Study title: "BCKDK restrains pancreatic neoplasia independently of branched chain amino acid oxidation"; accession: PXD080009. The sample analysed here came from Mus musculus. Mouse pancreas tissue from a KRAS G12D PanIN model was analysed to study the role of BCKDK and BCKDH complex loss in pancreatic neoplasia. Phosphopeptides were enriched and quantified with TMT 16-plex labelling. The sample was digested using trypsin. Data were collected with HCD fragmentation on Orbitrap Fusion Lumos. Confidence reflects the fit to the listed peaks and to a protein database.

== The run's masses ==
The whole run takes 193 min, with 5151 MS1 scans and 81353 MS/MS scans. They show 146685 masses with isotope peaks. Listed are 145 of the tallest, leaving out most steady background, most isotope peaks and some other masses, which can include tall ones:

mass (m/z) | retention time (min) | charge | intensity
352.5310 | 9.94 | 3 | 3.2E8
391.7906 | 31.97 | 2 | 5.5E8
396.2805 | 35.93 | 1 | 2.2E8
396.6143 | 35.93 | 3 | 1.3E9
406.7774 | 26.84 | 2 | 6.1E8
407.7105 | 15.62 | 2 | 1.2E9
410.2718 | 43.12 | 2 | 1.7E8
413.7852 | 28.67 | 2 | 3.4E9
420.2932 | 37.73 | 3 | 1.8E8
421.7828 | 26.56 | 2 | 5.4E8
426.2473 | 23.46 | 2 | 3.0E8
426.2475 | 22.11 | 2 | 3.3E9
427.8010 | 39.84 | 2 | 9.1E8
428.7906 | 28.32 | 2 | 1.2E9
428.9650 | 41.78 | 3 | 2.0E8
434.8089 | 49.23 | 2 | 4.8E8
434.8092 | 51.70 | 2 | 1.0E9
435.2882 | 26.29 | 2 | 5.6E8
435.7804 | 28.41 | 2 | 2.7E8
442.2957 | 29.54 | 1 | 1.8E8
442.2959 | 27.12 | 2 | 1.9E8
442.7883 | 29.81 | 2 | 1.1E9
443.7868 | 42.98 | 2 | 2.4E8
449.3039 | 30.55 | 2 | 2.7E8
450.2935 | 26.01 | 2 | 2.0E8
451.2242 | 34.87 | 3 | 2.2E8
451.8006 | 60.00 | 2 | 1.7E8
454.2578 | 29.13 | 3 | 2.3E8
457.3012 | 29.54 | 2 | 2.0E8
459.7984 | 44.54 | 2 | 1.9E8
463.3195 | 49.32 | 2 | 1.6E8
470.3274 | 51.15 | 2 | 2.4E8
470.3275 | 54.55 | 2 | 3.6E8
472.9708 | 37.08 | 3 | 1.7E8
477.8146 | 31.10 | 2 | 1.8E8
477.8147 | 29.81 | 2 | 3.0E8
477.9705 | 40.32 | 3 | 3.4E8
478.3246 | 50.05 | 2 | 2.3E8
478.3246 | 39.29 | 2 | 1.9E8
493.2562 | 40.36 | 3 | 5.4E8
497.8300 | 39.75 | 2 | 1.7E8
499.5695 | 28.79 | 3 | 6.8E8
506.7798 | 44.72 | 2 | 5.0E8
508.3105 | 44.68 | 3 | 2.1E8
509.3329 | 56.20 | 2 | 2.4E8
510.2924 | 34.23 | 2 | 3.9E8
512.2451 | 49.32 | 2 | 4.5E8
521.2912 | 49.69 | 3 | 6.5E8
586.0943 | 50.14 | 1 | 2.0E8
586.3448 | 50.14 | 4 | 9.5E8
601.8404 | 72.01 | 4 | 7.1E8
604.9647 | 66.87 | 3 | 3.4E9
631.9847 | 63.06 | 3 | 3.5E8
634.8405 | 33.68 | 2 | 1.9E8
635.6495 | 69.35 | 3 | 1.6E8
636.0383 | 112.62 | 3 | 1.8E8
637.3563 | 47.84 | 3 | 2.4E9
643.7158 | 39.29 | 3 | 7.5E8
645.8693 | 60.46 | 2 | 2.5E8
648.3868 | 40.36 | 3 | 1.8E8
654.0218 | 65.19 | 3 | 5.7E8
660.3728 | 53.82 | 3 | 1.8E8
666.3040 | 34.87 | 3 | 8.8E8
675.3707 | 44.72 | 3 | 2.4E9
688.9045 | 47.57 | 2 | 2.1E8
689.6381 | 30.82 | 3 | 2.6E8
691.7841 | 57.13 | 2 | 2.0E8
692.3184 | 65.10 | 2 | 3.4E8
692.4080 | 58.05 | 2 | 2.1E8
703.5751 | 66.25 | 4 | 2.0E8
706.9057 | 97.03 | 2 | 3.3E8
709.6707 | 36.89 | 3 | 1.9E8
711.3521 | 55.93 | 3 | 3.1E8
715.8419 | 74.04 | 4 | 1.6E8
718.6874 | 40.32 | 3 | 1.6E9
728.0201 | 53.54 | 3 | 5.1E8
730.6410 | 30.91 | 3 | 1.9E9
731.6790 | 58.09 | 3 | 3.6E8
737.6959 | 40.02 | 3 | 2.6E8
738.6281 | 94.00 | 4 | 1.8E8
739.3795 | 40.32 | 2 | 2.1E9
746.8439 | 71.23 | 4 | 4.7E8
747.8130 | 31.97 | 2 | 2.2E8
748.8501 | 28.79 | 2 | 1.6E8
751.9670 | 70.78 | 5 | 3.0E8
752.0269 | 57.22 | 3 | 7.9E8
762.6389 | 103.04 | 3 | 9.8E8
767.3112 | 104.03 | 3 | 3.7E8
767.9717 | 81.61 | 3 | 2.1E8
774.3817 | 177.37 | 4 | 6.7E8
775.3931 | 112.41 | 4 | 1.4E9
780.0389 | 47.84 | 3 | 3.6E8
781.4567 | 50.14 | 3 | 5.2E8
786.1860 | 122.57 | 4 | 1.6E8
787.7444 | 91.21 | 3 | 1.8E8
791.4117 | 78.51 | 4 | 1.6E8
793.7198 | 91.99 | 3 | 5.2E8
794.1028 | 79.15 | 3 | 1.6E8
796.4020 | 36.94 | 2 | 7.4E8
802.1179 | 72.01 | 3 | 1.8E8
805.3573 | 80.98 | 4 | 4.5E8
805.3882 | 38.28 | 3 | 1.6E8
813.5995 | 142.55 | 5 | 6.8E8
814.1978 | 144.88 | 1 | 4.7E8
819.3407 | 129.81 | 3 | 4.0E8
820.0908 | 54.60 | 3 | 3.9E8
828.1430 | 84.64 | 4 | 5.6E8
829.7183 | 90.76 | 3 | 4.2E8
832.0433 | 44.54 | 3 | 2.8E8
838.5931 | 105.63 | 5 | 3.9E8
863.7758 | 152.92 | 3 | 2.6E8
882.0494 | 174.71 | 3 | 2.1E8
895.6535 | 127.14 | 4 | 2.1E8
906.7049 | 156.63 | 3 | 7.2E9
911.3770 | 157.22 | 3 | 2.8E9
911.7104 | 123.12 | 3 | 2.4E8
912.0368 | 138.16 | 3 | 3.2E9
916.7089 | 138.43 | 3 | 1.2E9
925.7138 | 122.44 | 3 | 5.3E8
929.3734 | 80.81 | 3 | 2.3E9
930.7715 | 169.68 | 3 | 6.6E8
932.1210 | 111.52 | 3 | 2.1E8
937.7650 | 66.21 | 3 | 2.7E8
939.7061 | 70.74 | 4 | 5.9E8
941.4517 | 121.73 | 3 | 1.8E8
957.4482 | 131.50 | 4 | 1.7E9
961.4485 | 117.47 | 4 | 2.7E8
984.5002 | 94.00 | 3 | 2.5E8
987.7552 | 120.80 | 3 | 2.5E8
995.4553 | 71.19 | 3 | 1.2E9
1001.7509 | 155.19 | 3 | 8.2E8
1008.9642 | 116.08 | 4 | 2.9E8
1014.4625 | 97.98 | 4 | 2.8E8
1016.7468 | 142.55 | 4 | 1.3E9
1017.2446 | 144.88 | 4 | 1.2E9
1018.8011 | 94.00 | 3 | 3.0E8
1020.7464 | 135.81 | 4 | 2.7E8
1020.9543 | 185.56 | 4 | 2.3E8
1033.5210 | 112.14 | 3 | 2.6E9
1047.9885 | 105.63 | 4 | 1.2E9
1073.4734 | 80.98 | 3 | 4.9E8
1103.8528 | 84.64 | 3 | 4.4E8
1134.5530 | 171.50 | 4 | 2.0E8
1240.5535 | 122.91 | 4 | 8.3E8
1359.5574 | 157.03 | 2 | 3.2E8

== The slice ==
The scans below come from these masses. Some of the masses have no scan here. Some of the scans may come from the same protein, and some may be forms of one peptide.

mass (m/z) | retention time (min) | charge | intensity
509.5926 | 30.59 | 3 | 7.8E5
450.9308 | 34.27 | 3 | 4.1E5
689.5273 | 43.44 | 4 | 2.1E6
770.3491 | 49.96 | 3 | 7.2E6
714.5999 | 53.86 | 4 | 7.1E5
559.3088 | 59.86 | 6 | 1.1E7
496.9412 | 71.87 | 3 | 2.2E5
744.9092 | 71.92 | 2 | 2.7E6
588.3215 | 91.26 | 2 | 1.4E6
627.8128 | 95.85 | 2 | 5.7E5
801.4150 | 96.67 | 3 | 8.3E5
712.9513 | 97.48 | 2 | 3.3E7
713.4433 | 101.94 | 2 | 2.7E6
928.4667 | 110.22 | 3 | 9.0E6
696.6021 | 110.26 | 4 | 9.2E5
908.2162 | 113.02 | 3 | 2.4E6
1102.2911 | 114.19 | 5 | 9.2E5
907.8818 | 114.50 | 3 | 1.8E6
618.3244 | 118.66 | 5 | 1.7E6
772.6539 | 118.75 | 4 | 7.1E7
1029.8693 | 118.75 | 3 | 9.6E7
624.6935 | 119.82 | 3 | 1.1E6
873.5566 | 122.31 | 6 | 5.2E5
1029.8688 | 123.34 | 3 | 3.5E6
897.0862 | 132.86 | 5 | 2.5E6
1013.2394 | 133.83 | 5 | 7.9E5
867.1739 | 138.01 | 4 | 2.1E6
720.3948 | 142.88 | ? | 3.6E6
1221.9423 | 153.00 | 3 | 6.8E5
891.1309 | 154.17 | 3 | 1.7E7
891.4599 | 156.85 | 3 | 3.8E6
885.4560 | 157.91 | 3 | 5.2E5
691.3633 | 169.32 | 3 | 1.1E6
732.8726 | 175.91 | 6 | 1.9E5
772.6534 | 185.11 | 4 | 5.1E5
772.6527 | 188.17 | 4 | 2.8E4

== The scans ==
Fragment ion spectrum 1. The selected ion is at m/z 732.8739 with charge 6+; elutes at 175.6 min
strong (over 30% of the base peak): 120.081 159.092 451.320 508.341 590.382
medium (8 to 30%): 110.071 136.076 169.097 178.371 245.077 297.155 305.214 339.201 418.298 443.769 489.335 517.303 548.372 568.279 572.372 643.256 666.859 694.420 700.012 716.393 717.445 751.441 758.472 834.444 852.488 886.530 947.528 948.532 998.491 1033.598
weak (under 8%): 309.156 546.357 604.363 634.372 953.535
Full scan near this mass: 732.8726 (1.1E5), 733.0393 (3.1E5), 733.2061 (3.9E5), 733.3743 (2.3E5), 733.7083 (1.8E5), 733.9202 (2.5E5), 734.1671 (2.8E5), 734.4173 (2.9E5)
ID: (tmtpro)-LATPAQFSETVSAVC(cam)LPTVDDDFPAGTLC(cam)ATTGWGK(tmtpro)
Reliability: 0.90
Next best: none
Matched peaks:
y2	508.341
b3	590.382
y1	451.320
imm(F)	120.081
imm(W)	159.092
b6	886.530
y4	751.441
b5	758.472
int(PAQ)	297.155
y3	694.420
b1	418.298
b2	489.335
int(PTVDDD)	643.256
y5	852.488
y3-NH3²⁺	339.201
tag ion	305.214
b3-H2O	572.372
b7	1033.598
int(PA)	169.097
y6	953.535

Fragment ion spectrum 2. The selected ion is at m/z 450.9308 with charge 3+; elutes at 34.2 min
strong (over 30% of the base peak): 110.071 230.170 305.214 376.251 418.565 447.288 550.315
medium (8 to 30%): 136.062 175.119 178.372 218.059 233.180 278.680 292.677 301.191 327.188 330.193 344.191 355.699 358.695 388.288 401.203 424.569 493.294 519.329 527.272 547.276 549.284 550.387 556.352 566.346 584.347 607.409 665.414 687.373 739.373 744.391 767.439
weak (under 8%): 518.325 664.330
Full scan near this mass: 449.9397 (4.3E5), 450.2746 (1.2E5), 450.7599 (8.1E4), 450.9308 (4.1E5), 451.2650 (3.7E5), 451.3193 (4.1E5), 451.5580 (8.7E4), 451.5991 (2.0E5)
ID: (tmtpro)-AAHC(cam)GVK(tmtpro)
Reliability: 0.98
Next best: none
Matched peaks:
imm(H)	110.071
b2	447.288
b1	376.251
tag ion	305.214
y3	607.409
b3²⁺	292.677
b3	584.347
y4	767.439
a3	556.352
y2	550.387
b5²⁺	401.203
int(C(cam)G)	218.059

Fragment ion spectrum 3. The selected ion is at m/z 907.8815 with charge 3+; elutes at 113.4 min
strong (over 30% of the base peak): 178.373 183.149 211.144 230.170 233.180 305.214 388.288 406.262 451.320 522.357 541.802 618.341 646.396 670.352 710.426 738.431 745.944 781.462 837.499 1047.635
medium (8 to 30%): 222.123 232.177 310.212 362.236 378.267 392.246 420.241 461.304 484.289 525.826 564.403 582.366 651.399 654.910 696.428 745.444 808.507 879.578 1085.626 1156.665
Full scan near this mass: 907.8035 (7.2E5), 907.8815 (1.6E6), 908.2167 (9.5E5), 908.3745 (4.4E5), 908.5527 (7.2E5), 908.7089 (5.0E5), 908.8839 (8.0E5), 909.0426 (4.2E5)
ID: (tmtpro)-TPDK(tmtpro)LQQAALPIVSEAK(tmtpro)
Reliability: 0.99
Next best: none
Matched peaks:
b8²⁺	745.944
b9²⁺	781.462
y7	1047.635
tag ion	305.214
y1	451.320
b1	406.262
y4	738.431
b7²⁺	710.426
y2	522.357
int(LP)	211.144
b6²⁺	646.396
y5	837.499
int(LP-CO)	183.149
b3	618.341
b5²⁺	582.366
y3	651.399
int(PIV)	310.212
b4²⁺	525.826
a1	378.267

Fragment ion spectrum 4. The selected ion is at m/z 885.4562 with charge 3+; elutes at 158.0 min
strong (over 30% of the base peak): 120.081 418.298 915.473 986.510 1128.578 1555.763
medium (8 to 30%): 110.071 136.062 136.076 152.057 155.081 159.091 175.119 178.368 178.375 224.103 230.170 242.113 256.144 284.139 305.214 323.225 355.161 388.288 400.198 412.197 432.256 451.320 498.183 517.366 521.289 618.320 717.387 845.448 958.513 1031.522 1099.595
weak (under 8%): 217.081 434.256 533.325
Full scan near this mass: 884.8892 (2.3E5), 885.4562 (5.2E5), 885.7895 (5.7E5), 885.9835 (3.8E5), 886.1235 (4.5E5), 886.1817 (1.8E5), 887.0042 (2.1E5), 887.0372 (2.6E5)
ID: (tmtpro)-IVN(-nh3)GEDAIPGSWPWQVSLQDR
Reliability: 0.70
Next best: something else (0.30)
Matched peaks:
b6	915.473
b7	986.510
y9	1128.578
b1	418.298
y13	1555.763
tag ion	305.214
int(PGS)	242.113
y1	175.119
b8	1099.595
imm(W)	159.091
int(WP)	284.139
b2	517.366
int(PG)	155.081
int(PWQ)	412.197
y8	1031.522
y6	717.387
y3-H2O	400.198
y7	845.448
y5	618.320
int(WP-CO)	256.144
a7	958.513
int(PGS-H2O)	224.103

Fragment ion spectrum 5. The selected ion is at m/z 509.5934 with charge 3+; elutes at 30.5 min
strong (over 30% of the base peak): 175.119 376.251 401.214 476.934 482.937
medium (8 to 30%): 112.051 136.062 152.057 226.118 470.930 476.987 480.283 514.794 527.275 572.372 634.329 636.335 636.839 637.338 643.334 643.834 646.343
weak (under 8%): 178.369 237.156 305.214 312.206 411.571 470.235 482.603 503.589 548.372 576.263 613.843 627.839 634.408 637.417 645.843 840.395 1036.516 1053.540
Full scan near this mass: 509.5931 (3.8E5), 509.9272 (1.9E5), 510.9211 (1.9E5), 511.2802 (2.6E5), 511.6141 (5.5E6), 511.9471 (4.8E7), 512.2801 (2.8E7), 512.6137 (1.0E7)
ID: (tmtpro)-APVSGSRS(ph)PER
Reliability: 0.98
Next best: none
Matched peaks:
parent-H3PO4³⁺	476.934
b1	376.251
y1	175.119
y3	401.214
b8-H3PO4²⁺	514.794
y10-H3PO4²⁺	527.275
b3	572.372
b7²⁺	480.283
y10-H3PO4	1053.540
b10-H3PO4²⁺	627.839
parent-H2O³⁺	503.589
y10²⁺	576.263
tag ion	305.214
y4-H3PO4	470.235

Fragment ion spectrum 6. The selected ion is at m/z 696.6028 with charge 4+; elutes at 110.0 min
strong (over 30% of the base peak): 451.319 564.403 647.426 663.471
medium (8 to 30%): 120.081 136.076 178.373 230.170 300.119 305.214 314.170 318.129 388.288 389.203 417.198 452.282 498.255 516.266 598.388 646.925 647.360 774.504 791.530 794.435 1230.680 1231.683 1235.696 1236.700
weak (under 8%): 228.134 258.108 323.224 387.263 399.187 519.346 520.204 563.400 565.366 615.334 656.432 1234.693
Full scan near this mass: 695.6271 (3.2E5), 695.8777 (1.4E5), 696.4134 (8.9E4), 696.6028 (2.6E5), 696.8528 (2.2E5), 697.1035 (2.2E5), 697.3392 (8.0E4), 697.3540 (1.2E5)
ID: TTDVVVAGEFDQGSDEENVQVLK(tmtpro)
Reliability: 0.90
Next best: none
Matched peaks:
y1	451.319
y2	564.403
y3	663.471
b3	318.129
b4	417.198
imm(F)	120.081
b5	516.266
y4	791.530
b3-H2O	300.119
y4-NH3	774.504
a4	389.203
b5-H2O	498.255
tag ion	305.214
int(DVV)	314.170
b4-H2O	399.187
int(AGE)	258.108
int(VQ)	228.134
b6	615.334
int(EFDQ)	520.204

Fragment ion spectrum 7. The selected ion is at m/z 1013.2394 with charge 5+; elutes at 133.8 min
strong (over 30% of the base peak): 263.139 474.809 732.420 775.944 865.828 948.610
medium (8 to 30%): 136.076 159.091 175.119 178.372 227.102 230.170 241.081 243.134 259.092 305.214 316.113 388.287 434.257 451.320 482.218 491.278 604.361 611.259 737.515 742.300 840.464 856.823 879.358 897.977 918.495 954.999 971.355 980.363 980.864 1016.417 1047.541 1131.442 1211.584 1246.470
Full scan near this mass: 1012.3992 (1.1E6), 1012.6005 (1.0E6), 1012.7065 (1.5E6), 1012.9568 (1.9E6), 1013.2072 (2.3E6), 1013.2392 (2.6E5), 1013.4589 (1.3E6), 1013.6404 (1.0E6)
ID: (tmtpro)-EGIQWEAK(tmtpro)EDNS(ph)EGEEILEEVGGDPEEEDDHHMEFC(cam)R
Reliability: 0.99
Next best: none
Matched peaks:
y13²⁺	865.828
b4	732.420
b8²⁺	775.944
y6	879.358
y7	1016.417
y5	742.300
b3	604.361
b9²⁺	840.464
y16²⁺ M+1	980.864
imm(W)	159.091
b16-H3PO4²⁺	1211.584
b10²⁺	897.977
b11²⁺	954.999
y4	611.259
int(EI)	243.134
tag ion	305.214
int(EE)	259.092
y13-H2O²⁺	856.823
y16²⁺	980.363
y3	482.218
b6	1047.541
y8	1131.442
int(PE)	227.102
b5	918.495
y9	1246.470
b2	491.278
int(EE-H2O)	241.081
y1	175.119
y16-H2O²⁺	971.355
b1	434.257
int(EGE)	316.113

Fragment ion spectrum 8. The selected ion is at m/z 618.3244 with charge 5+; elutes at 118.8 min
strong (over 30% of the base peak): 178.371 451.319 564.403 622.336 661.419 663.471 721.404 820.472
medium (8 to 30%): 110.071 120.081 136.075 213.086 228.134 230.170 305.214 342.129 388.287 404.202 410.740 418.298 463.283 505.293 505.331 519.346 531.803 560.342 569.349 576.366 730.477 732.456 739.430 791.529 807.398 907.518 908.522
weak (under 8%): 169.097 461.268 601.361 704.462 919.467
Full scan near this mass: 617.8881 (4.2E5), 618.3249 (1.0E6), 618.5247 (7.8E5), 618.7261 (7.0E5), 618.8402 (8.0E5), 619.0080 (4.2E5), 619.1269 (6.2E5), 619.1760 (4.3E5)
Relative to scan 6, this peptide measures about 304.20 Da heavier. The peaks in common include scan 6's y1, y2, y3 and y4. Shifted by that mass: that scan's b3 to 622.336, b4 to 721.404, b5 to 820.472.
ID: (tmtpro)-TTDVVVAGEFDQGSDEENVQVLK(tmtpro)
Reliability: 0.90
Next best: none
Matched peaks:
y1	451.319
b4	721.404
b3	622.336
y2	564.403
b5	820.472
y3	663.471
tag ion	305.214
imm(F)	120.081
y4	791.529
int(VQ)	228.134

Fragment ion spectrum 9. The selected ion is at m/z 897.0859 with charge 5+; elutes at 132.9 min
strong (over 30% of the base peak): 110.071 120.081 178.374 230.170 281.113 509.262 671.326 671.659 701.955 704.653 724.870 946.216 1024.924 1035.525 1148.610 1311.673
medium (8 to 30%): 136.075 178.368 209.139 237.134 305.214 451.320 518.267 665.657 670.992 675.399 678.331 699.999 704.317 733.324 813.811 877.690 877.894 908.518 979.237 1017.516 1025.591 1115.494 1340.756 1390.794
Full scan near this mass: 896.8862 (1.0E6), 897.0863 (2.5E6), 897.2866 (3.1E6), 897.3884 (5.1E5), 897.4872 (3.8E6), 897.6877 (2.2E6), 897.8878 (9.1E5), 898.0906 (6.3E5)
ID: not identified

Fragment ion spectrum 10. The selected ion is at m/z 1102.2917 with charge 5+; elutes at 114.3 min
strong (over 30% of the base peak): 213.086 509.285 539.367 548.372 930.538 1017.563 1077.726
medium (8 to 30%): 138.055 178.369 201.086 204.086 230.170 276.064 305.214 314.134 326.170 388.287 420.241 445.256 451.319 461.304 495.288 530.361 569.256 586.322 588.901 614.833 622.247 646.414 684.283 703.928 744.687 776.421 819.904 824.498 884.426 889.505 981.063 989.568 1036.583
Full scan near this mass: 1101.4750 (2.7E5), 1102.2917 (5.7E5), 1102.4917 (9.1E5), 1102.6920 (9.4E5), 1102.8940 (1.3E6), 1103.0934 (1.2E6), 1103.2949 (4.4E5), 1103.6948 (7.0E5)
ID: (tmtpro)-DRAELQPGGPS(ph)EDEC(cam)S(ph)DAS(ph)VEAAEDC(cam)VQTPDIQDDVPK(tmtpro)PK(tmtpro)
Reliability: 0.45
Next best: (tmtpro)-DRAELQPGGPS(ph)EDEC(cam)SDAS(ph)VEAAEDC(cam)VQT(ph)PDIQDDVPK(tmtpro)PK(tmtpro) (0.20); (tmtpro)-DRAELQPGGPS(ph)EDEC(cam)S(ph)DASVEAAEDC(cam)VQT(ph)PDIQDDVPK(tmtpro)PK(tmtpro) (0.20); something else (0.15)
The fragments leave the site open.
Matched peaks (top candidate):
y2	548.372
b6²⁺	509.285
y4²⁺	539.367
b6	1017.563
y4	1077.726
y11²⁺	930.538
int(PD)	213.086
y1	451.319
y2-H2O	530.361
y5²⁺	588.901
tag ion	305.214
b14-H3PO4²⁺	884.426
int(PDIQDD)	684.283
b13-H3PO4²⁺	819.904
a6	989.568
b5	889.505
b8²⁺	586.322
b9²⁺	614.833
b4	776.421
y6²⁺	646.414
y7²⁺	703.928
y12²⁺	981.063
b1	420.241
int(PDIQD)	569.256
y9²⁺	824.498
int(PDI)	326.170
int(AE)	201.086
int(DC(cam))	276.064
int(TPD)	314.134
b5²⁺	445.256
y13-NH3²⁺	1036.583

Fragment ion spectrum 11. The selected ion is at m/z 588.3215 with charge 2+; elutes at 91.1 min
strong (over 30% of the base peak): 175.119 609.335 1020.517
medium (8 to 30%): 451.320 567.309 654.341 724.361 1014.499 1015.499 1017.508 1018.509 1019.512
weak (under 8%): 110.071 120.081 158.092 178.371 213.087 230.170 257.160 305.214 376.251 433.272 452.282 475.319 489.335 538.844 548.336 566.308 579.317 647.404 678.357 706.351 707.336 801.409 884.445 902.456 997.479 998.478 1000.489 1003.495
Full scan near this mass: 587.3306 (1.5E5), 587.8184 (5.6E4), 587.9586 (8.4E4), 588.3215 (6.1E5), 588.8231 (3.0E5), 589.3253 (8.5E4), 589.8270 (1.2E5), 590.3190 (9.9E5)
ID: (tmtpro)-FN(deam)SFTVR
Reliability: 0.99
Next best: none
Matched peaks:
y5	609.335
y1	175.119
y6	724.361
b2	567.309
b3	654.341
b1	452.282
tag ion	305.214
imm(F)	120.081
b5	902.456
b4	801.409
y6-H2O	706.351
b5-H2O	884.445
y2-NH3	257.160
parent-H2O²⁺	579.317
y1-NH3	158.092
y6-NH3	707.336

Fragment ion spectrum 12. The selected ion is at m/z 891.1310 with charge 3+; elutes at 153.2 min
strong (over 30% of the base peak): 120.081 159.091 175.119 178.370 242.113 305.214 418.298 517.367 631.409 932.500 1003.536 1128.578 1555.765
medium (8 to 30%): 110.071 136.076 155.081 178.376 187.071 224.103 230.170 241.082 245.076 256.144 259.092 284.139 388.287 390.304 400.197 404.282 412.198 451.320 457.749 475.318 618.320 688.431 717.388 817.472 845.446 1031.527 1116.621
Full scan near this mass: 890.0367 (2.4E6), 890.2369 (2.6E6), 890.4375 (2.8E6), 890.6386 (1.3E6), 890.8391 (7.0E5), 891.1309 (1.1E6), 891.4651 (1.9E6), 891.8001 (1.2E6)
ID: (tmtpro)-IVNGEDAIPGSWPWQVSLQDR
Reliability: 0.99
Next best: none
Matched peaks:
y9	1128.578
b1	418.298
b6	932.500
y13	1555.765
b7	1003.536
b2	517.367
tag ion	305.214
y1	175.119
imm(W)	159.091
b3	631.409
int(PGS)	242.113
y5	618.320
b4	688.431
a1	390.304
int(PWQ)	412.198
int(WP)	284.139
b8	1116.621
y6	717.388
y7	845.446
int(PG)	155.081
int(ED)	245.076
int(PGS-H2O)	224.103
y3-H2O	400.197
y8	1031.527
int(GE)	187.071
int(WP-CO)	256.144
b5	817.472

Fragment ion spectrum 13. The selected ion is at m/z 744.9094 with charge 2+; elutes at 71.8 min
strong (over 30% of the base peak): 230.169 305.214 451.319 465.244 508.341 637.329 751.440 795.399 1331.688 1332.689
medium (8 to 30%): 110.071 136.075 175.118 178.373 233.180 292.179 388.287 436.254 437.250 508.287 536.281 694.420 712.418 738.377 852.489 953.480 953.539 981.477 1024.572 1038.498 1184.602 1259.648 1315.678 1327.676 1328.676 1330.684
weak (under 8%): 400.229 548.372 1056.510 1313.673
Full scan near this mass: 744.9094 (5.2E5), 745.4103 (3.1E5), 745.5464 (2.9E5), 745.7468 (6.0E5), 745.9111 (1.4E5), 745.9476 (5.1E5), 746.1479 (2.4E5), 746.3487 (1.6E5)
Compared with scan 1, this peptide measures about 2903.40 Da lighter. Recurring here: scan 1's y1, y2, y3, y4, y5 and y6.
ID: (tmtpro)-C(cam)ATTGWGK(tmtpro)
Reliability: 0.99
Next best: none
Matched peaks:
y2	508.341
tag ion	305.214
b1	465.244
y1	451.319
y4	751.440
b5	795.399
b3	637.329
y5	852.489
b2	536.281
b6	981.477
a6	953.480
b4	738.377
y3	694.420
y7	1024.572
y6	953.539
b7	1038.498
a1	437.250
a2	508.287

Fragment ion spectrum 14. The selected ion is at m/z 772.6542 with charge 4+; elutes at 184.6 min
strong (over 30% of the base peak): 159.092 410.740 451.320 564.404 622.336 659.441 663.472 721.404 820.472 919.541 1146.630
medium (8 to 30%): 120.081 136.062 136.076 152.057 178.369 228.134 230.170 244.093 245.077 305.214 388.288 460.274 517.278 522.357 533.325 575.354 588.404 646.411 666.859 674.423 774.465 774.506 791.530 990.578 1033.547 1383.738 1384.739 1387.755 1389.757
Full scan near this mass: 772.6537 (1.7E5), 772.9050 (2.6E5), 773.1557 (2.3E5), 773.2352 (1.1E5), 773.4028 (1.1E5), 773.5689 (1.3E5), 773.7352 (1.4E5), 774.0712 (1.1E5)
The same neutral mass as scan 8, at another charge, but 66 min later. Shared peaks include scan 8's b3, b4, b5, y1, y2, y3 and y4.
ID: (tmtpro)-TTDVVVAGEFDQGSDEENVQVLK(tmtpro)
Reliability: 0.90
Next best: none
Matched peaks:
y1	451.320
b5	820.472
b4	721.404
y2	564.404
b3	622.336
y3	663.472
b6	919.541
imm(F)	120.081
tag ion	305.214
y4	791.530
b7	990.578
y4-NH3	774.506
int(DE)	245.077
int(VQ)	228.134
int(DQ)	244.093

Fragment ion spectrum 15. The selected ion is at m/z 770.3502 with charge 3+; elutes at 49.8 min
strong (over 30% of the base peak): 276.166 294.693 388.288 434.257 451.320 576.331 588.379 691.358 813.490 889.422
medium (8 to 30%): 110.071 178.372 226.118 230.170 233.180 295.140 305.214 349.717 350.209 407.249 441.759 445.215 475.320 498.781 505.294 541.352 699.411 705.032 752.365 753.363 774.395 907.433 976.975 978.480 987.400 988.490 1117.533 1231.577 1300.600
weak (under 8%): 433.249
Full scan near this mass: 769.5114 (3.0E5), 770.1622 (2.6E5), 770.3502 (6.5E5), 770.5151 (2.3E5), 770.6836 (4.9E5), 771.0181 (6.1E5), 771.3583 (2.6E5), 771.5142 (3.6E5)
ID: (tmtpro)-EAADT(ph)DVENS(ph)PQHK(tmtpro)
Reliability: 0.99
Next best: none
Matched peaks:
y1	451.320
y2	588.379
b6-H3PO4	889.422
b1	434.257
y2²⁺	294.693
y4	813.490
b4	691.358
b3	576.331
y4²⁺	407.249
tag ion	305.214
b2	505.294
b7-H3PO4	988.490
y6-H3PO4²⁺	498.781
y5-H3PO4²⁺	441.759
b5-H3PO4	774.395
b8-H3PO4	1117.533
b9-H3PO4	1231.577
imm(H)	110.071
y3-NH3²⁺	350.209
int(PQ)	226.118
b6	987.400
y3-NH3	699.411

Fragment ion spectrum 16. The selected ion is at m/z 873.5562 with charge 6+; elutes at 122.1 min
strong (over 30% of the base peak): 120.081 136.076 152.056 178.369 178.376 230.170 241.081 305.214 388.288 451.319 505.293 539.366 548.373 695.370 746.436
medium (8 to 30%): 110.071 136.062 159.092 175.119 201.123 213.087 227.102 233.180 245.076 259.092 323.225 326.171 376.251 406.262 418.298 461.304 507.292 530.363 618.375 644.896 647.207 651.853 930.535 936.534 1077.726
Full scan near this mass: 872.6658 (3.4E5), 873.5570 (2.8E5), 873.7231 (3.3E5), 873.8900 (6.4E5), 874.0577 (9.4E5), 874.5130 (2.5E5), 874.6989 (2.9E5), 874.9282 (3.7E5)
ID: (tmtpro)-AELQPGGPS(ph)EDEC(cam)SDAS(ph)VEAAEDC(cam)VQT(ph)PDIQDDVPK(tmtpro)PK(tmtpro)
Reliability: 0.15
Next best: (tmtpro)-AELQPGGPS(ph)EDEC(cam)S(ph)DASVEAAEDC(cam)VQT(ph)PDIQDDVPK(tmtpro)PK(tmtpro) (0.15); (tmtpro)-AELQPGGPSEDEC(cam)S(ph)DAS(ph)VEAAEDC(cam)VQT(ph)PDIQDDVPK(tmtpro)PK(tmtpro) (0.15); (tmtpro)-AELQPGGPS(ph)EDEC(cam)S(ph)DAS(ph)VEAAEDC(cam)VQTPDIQDDVPK(tmtpro)PK(tmtpro) (0.05); something else (0.50)
The fragments leave the site open.
Matched peaks (top candidate):
y1	451.319
tag ion	305.214
b4	746.436
y4²⁺	539.366
b2	505.293
y2	548.373
b3	618.375
b1	376.251
y2-H2O	530.363
y4	1077.726
int(PDI)	326.171
y11²⁺	930.535

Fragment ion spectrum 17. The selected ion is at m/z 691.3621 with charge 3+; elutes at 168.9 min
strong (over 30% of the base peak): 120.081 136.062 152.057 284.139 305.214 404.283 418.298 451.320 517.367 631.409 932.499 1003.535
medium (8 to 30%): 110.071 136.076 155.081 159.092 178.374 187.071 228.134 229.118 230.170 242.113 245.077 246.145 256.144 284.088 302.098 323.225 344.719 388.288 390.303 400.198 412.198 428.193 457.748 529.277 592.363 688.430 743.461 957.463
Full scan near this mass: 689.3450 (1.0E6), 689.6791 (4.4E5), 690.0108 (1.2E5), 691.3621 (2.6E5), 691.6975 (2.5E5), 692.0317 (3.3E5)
Relative to scan 12, this peptide measures about 599.31 Da lighter. Shared peaks include scan 12's b1, b2, b3, b4, b6 and b7. Moved by the same mass: scan 12's y7 to 246.145 (y2 here), y9 to 529.277 (y4 here).
ID: (tmtpro)-IVNGEDAIPGSWPWQV
Reliability: 0.99
Next best: none
Matched peaks:
b1	418.298
b6	932.499
b2	517.367
b7	1003.535
b3	631.409
tag ion	305.214
int(PWQ)	412.198
imm(W)	159.092
y2-H2O	228.134
y4	529.277
b4	688.430
y2-NH3	229.118
int(PGS)	242.113
a1	390.303
int(GED)	302.098
y2	246.145
int(PGSW)	428.193
int(GED-H2O)	284.088

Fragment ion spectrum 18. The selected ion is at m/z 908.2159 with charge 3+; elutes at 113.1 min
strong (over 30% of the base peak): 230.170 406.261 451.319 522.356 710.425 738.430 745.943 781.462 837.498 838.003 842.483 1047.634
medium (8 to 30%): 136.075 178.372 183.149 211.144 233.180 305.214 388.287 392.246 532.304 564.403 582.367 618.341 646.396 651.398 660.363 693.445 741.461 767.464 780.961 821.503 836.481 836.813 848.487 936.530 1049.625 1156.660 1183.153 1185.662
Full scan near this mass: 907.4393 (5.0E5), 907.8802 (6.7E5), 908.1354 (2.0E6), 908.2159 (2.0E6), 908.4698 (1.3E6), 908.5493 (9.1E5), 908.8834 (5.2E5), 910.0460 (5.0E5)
ID: (tmtpro)-TPDK(tmtpro)LQQAALPIVSEAK(tmtpro) as its M+1 isotope
Reliability: 0.99
Next best: none
Matched peaks:
b9²⁺	781.462
y7	1047.634
b8²⁺	745.943
y1	451.319
b7²⁺	710.425
y4	738.430
b10²⁺	838.003
y2	522.356
y5	837.498
b1	406.261
b6²⁺	646.396
tag ion	305.214
b3	618.341
int(LP)	211.144
int(LP-CO)	183.149
b5²⁺	582.367
y3	651.398

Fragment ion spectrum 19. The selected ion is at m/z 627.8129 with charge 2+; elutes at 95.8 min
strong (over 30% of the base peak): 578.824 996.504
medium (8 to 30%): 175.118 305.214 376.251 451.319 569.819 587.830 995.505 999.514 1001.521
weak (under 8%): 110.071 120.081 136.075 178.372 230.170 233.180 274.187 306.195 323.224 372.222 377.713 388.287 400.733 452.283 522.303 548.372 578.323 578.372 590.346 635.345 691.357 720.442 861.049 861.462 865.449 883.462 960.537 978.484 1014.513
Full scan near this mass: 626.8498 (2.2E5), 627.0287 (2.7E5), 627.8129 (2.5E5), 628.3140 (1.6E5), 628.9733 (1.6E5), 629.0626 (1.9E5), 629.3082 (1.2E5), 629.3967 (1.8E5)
ID: (tmtpro)-FNS(ph)FTVR
Reliability: 0.70
Next best: something else (0.30)
Matched peaks:
parent-H3PO4²⁺	578.824
y1	175.118
tag ion	305.214
y4	522.303
imm(F)	120.081
b5-H3PO4	883.462
b3-H3PO4	635.345
b1	452.283
y2	274.187

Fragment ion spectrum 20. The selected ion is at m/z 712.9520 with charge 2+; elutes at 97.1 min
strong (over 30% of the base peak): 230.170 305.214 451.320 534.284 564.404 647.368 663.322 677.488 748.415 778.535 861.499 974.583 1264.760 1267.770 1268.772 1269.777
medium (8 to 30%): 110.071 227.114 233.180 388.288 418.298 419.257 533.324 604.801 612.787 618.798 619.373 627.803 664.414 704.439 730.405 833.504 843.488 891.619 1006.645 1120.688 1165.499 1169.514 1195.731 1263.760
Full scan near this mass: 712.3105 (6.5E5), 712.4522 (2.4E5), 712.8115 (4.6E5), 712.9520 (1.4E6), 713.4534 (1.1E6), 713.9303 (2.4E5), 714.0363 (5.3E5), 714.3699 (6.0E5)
ID: (tmtpro)-NDITLLK(tmtpro)
Reliability: 0.50
Next best: (tmtpro)-NDLTLLK(tmtpro) (0.50)
I/L variants: identical fragment masses.
Matched peaks (top candidate):
b2	534.284
y1	451.320
b5	861.499
b4	748.415
b6	974.583
y2	564.404
b3	647.368
y4	778.535
tag ion	305.214
y3	677.488
y5	891.619
b5-H2O	843.488
b1	419.257
b4-H2O	730.405
y6	1006.645
a5	833.504
parent-NH3²⁺	704.439
a3	619.373

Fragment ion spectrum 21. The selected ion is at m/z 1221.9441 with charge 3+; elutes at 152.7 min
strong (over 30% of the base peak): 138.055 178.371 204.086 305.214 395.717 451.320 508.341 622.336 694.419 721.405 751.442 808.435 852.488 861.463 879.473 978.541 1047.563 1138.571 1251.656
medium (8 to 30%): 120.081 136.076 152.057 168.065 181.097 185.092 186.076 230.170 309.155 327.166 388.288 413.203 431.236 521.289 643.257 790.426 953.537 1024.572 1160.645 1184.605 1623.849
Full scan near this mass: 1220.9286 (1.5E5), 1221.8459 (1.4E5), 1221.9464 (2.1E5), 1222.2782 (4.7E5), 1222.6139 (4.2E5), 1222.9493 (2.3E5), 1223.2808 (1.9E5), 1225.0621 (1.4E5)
Relative to scan 1, the neutral mass is about 728.39 Da lighter. Recurring here: scan 1's y1, y2, y3, y4, y5 and y6.
ID: (tmtpro)-SETVSAVC(cam)LPTVDDDFPAGTLC(cam)ATTGWGK(tmtpro)
Reliability: 0.99
Next best: none
Matched peaks:
y2	508.341
b6	879.473
y1	451.320
b8	1138.571
b7	978.541
y4	751.442
b4	721.405
b3	622.336
b5	808.435
tag ion	305.214
y5	852.488
b9	1251.656
b6-H2O	861.463
y3	694.419
y6	953.537
b5-H2O	790.426
b2	521.289
y8	1184.605
int(PTVDDD)	643.257
int(PAGT)	327.166
int(PTVD)	413.203
y7	1024.572
imm(F)	120.081
y13	1623.849

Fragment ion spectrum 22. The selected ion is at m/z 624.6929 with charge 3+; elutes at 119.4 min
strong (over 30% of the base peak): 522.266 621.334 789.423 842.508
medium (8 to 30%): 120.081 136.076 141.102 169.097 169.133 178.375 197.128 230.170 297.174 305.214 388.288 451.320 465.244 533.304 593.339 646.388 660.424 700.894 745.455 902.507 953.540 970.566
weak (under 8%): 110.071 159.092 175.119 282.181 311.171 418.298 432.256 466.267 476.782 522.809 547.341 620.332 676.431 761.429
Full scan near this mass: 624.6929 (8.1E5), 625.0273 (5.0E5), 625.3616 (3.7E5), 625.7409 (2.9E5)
ID: (tmtpro)-C(cam)GVPAIQPVLTGLSR
Reliability: 0.99
Next best: none
Matched peaks:
y8	842.508
b3	621.334
b5	789.423
b2	522.266
a3	593.339
int(PA)	169.097
y6	646.388
tag ion	305.214
y9	970.566
y5	533.304
y7	745.455
b1	465.244
int(VP-CO)	169.133
b6	902.507
int(PA-CO)	141.102
int(VP)	197.128
y9-NH3	953.540
y1	175.119
y4	432.256
a5	761.429
int(PAI)	282.181
y9-H2O²⁺	476.782

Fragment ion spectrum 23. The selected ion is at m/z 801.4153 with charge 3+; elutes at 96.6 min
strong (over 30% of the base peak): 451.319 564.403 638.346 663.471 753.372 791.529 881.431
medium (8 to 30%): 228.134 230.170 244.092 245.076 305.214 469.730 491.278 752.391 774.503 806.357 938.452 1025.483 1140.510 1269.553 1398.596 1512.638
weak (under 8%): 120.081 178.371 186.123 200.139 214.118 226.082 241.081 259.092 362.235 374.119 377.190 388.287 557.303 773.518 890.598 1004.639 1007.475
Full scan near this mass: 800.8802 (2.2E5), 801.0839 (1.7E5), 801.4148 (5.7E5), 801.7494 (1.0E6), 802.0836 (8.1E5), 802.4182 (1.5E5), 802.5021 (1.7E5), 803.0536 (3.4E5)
Relative to scan 6, the neutral mass is about 381.16 Da lighter. Recurring here: scan 6's y1, y2, y3 and y4.
ID: (tmtpro)-GEFDQGSDEENVQVLK(tmtpro)
Reliability: 0.99
Next best: none
Matched peaks:
y2	564.403
y1	451.319
b4	753.372
y3	663.471
b5	881.431
b3	638.346
y4	791.529
b8	1140.510
b6	938.452
b2	491.278
b7	1025.483
y4-NH3	774.503
b9	1269.553
b11	1512.638
tag ion	305.214
int(DE)	245.076
b10	1398.596
int(VQ)	228.134
int(DQ)	244.092
imm(F)	120.081
b1	362.235
y4-H2O	773.518
int(NV-CO)	186.123
int(EE-H2O)	241.081
y5	890.598
int(EE)	259.092
int(VQ-CO)	200.139
int(DEE)	374.119
b7-H2O	1007.475
int(NV)	214.118
y6	1004.639

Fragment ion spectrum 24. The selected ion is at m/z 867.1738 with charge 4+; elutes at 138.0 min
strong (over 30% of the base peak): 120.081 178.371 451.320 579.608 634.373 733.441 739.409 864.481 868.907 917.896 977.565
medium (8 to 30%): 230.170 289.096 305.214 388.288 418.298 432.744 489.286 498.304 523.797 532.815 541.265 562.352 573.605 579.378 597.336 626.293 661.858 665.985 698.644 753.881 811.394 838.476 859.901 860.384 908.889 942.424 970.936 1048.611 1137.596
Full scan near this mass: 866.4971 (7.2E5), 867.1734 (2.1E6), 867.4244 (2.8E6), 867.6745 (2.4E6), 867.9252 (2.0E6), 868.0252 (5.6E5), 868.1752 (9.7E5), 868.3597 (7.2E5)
ID: (tmtpro)-ITDVMIC(cam)AGASGVSSC(cam)MGDSGGPLVC(cam)QK(tmtpro)
Reliability: 0.90
Next best: none
Matched peaks:
b5	864.481
b4	733.441
y3	739.409
y1	451.320
b6	977.565
b3	634.373
tag ion	305.214
int(C(cam)Q)	289.096
y2	579.378
y4	838.476
b1	418.298
b7	1137.596
y2-NH3	562.352
y6	1048.611

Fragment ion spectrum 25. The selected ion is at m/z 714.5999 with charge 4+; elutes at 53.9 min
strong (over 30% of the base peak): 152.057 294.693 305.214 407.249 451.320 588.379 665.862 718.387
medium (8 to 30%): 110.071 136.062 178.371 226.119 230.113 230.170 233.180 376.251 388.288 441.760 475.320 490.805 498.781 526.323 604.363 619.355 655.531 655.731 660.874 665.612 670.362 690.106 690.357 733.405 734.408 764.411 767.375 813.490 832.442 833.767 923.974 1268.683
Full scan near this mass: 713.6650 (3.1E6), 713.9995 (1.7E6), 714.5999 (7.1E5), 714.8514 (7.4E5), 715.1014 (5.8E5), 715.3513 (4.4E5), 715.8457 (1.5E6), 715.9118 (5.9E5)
Relative to scan 15, the neutral mass is about 546.34 Da heavier. The peaks in common include scan 15's y1, y2, y2²⁺, y4 and y4²⁺.
ID: (tmtpro)-NK(tmtpro)EAADT(ph)DVENS(ph)PQHK(tmtpro)
Reliability: 0.99
Next best: none
Matched peaks:
y1	451.320
y2	588.379
y2²⁺	294.693
b8-H3PO4²⁺	718.387
tag ion	305.214
y4²⁺	407.249
b6²⁺	619.355
y4	813.490
b7-H3PO4²⁺	660.874
parent-H3PO4⁴⁺ M+1	690.357
imm(H)	110.071
y6-H3PO4²⁺	498.781
b3²⁺	490.805
y5-H3PO4²⁺	441.760
b4²⁺	526.323
b10-H3PO4²⁺	832.442
parent-H3PO4⁴⁺	690.106
b8²⁺	767.375
int(PQ)	226.119

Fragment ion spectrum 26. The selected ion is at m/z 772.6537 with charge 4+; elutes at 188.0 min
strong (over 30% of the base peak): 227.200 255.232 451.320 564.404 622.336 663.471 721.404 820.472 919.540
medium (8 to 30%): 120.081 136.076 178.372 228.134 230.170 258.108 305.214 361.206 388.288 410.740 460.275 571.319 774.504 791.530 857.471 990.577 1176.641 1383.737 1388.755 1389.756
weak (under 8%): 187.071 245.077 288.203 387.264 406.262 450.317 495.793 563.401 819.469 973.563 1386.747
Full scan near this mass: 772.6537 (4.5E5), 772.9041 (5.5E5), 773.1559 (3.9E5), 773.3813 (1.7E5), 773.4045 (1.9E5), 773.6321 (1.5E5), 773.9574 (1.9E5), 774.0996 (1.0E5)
The same neutral mass as scan 8, at another charge, but 69 min later. The peaks in common include scan 8's b3, b4, b5, y1, y2, y3 and y4.
ID: (tmtpro)-TTDVVVAGEFDQGSDEENVQVLK(tmtpro)
Reliability: 0.99
Next best: none
Matched peaks:
b5	820.472
y2	564.404
b4	721.404
y1	451.320
b3	622.336
y3	663.471
b6	919.540
y4	791.530
imm(F)	120.081
b7	990.577
y4-NH3	774.504
int(VQ)	228.134
tag ion	305.214
int(AGE)	258.108
b9	1176.641
int(DE)	245.077
int(GE)	187.071
b1	406.262

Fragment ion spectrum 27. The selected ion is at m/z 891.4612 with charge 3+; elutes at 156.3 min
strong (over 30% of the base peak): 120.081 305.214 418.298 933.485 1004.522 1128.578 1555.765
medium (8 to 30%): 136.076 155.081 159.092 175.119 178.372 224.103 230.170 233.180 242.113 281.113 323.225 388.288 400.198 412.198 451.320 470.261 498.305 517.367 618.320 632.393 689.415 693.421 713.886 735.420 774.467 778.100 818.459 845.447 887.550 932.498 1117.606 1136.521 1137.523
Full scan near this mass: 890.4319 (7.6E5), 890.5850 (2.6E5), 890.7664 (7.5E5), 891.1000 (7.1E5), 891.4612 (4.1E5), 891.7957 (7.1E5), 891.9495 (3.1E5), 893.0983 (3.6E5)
Against scan 12, the neutral mass is about 0.99 Da heavier. Shared peaks include that scan's b1, b2, y1, y5, y7, y9 and y13. Shifted by that mass: scan 12's b3 to 632.393, b4 to 689.415, b5 to 818.459, b6 to 933.485, b7 to 1004.522.
ID: (tmtpro)-IVN(deam)GEDAIPGSWPWQVSLQDR
Reliability: 0.99
Next best: none
Matched peaks:
y9	1128.578
b7	1004.522
b1	418.298
b6	933.485
tag ion	305.214
y13	1555.765
b2	517.367
b3	632.393
int(PGS)	242.113
imm(W)	159.092
int(PWQ)	412.198
y5	618.320
y1	175.119
b8	1117.606
y7	845.447
b4	689.415
y3-H2O	400.198
b5	818.459
int(PG)	155.081
int(PGS-H2O)	224.103

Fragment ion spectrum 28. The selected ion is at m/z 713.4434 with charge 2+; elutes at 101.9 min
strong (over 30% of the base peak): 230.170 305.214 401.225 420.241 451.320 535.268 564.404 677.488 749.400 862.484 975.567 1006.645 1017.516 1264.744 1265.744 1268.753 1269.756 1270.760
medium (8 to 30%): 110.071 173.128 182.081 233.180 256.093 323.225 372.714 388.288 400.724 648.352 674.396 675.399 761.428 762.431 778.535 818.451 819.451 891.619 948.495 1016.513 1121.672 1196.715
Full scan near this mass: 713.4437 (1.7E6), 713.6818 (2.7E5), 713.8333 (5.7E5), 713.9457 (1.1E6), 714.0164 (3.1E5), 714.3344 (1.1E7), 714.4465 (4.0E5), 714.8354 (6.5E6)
ID: (tmtpro)-N(deam)DITLLK(tmtpro)
Reliability: 0.75
Next best: (tmtpro)-N(deam)DLTLLK(tmtpro) (0.20)
I/L variants: identical fragment masses.
Matched peaks (top candidate):
y1	451.320
b1	420.241
b2	535.268
y2	564.404
b5	862.484
y6	1006.645
b6	975.567
b4	749.400
tag ion	305.214
y3	677.488
y4	778.535
y5	891.619
b3	648.352

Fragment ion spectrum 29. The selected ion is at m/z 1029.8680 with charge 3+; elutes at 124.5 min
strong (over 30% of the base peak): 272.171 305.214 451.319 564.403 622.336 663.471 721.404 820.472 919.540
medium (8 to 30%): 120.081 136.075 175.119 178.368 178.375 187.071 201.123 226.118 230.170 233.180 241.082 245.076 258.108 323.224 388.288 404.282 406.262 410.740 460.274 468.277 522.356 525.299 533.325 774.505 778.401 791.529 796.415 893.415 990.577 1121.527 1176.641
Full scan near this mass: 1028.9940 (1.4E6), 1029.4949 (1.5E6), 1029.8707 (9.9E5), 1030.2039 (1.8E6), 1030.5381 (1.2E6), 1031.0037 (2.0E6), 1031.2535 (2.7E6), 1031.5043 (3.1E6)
The same neutral mass as scan 8, in a different charge state, but 6 min later. Recurring here: scan 8's b3, b4, b5, y1, y2, y3 and y4.
ID: (tmtpro)-TTDVVVAGEFDQGSDEENVQVLK(tmtpro)
Reliability: 0.99
Next best: none
Matched peaks:
b5	820.472
y1	451.319
b4	721.404
b3	622.336
y2	564.403
b6	919.540
y3	663.471
tag ion	305.214
y4	791.529
b7	990.577
b9	1176.641
imm(F)	120.081
int(DE)	245.076
y4-NH3	774.505
int(AGE)	258.108
b1	406.262
int(GE)	187.071

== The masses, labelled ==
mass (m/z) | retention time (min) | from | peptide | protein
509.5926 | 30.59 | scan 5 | (tmtpro)-APVSGSRS(ph)PER | Nkap
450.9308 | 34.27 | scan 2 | (tmtpro)-AAHC(cam)GVK(tmtpro) | Ctrb1
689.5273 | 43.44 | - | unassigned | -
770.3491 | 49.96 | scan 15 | (tmtpro)-EAADT(ph)DVENS(ph)PQHK(tmtpro) | Pinx1
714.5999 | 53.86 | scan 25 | (tmtpro)-NK(tmtpro)EAADT(ph)DVENS(ph)PQHK(tmtpro) | Pinx1
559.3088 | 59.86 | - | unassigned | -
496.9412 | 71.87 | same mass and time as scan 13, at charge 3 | (tmtpro)-C(cam)ATTGWGK(tmtpro) | Ctrb1
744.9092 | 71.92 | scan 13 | (tmtpro)-C(cam)ATTGWGK(tmtpro) | Ctrb1
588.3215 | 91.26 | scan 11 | (tmtpro)-FN(deam)SFTVR | Ctrb1
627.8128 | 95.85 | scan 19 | (tmtpro)-FNS(ph)FTVR (uncertain) | Ctrb1, if the peptide is right
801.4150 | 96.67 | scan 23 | (tmtpro)-GEFDQGSDEENVQVLK(tmtpro) | Ctrb1
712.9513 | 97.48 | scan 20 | (tmtpro)-NDITLLK(tmtpro) (I or L uncertain) | Ctrb1
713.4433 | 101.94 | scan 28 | (tmtpro)-N(deam)DITLLK(tmtpro) (I or L uncertain) | Ctrb1
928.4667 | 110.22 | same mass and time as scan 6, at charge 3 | TTDVVVAGEFDQGSDEENVQVLK(tmtpro) | Ctrb1
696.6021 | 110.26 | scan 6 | TTDVVVAGEFDQGSDEENVQVLK(tmtpro) | Ctrb1
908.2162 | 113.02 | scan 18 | (tmtpro)-TPDK(tmtpro)LQQAALPIVSEAK(tmtpro) as its M+1 isotope | Ctrb1
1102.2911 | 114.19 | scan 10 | (tmtpro)-DRAELQPGGPS(ph)EDEC(cam)S(ph)DAS(ph)VEAAEDC(cam)VQTPDIQDDVPK(tmtpro)PK(tmtpro) (site uncertain) | Pinx1
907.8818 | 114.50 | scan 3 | (tmtpro)-TPDK(tmtpro)LQQAALPIVSEAK(tmtpro) | Ctrb1
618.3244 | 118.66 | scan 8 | (tmtpro)-TTDVVVAGEFDQGSDEENVQVLK(tmtpro) | Ctrb1
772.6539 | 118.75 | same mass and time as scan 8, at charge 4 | (tmtpro)-TTDVVVAGEFDQGSDEENVQVLK(tmtpro) | Ctrb1
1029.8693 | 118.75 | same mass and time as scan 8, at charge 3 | (tmtpro)-TTDVVVAGEFDQGSDEENVQVLK(tmtpro) | Ctrb1
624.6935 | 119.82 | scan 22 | (tmtpro)-C(cam)GVPAIQPVLTGLSR | Ctrb1
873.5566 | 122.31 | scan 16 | (tmtpro)-AELQPGGPS(ph)EDEC(cam)SDAS(ph)VEAAEDC(cam)VQT(ph)PDIQDDVPK(tmtpro)PK(tmtpro) (only a guess) | Pinx1, if the peptide is right
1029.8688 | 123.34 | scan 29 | (tmtpro)-TTDVVVAGEFDQGSDEENVQVLK(tmtpro) | Ctrb1
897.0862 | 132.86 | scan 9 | unassigned | -
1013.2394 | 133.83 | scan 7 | (tmtpro)-EGIQWEAK(tmtpro)EDNS(ph)EGEEILEEVGGDPEEEDDHHMEFC(cam)R | Chd4
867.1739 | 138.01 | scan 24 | (tmtpro)-ITDVMIC(cam)AGASGVSSC(cam)MGDSGGPLVC(cam)QK(tmtpro) | Ctrb1
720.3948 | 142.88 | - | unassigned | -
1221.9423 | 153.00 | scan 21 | (tmtpro)-SETVSAVC(cam)LPTVDDDFPAGTLC(cam)ATTGWGK(tmtpro) | Ctrb1
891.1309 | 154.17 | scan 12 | (tmtpro)-IVNGEDAIPGSWPWQVSLQDR | Ctrb1
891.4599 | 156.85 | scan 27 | (tmtpro)-IVN(deam)GEDAIPGSWPWQVSLQDR | Ctrb1
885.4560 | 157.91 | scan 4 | (tmtpro)-IVN(-nh3)GEDAIPGSWPWQVSLQDR (uncertain) | Ctrb1, if the peptide is right
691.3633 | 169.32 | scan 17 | (tmtpro)-IVNGEDAIPGSWPWQV | Ctrb1
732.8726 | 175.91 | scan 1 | (tmtpro)-LATPAQFSETVSAVC(cam)LPTVDDDFPAGTLC(cam)ATTGWGK(tmtpro) | Ctrb1
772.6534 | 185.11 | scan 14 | (tmtpro)-TTDVVVAGEFDQGSDEENVQVLK(tmtpro) | Ctrb1
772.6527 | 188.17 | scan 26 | (tmtpro)-TTDVVVAGEFDQGSDEENVQVLK(tmtpro) | Ctrb1

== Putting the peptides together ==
- Scans 1, 2, 3, 6, 8, 11, 12, 13, 14, 17, 18, 20, 21, 22, 23, 24, 26, 27, 28 and 29: 13 peptides of Chymotrypsinogen B (Ctrb1, Q9CR35). These scans cover residues 19-54, 73-102, 112-161, 169-185 and 194-221 of its 263 residues. Scans 4 and 19 may belong here too.
- Scans 10, 15 and 25: 3 peptides of PIN2/TERF1-interacting telomerase inhibitor 1 (Pinx1, Q9CZX5). These scans cover residues 222-237 and 259-298 of its 332 residues. Scan 16 may belong here too.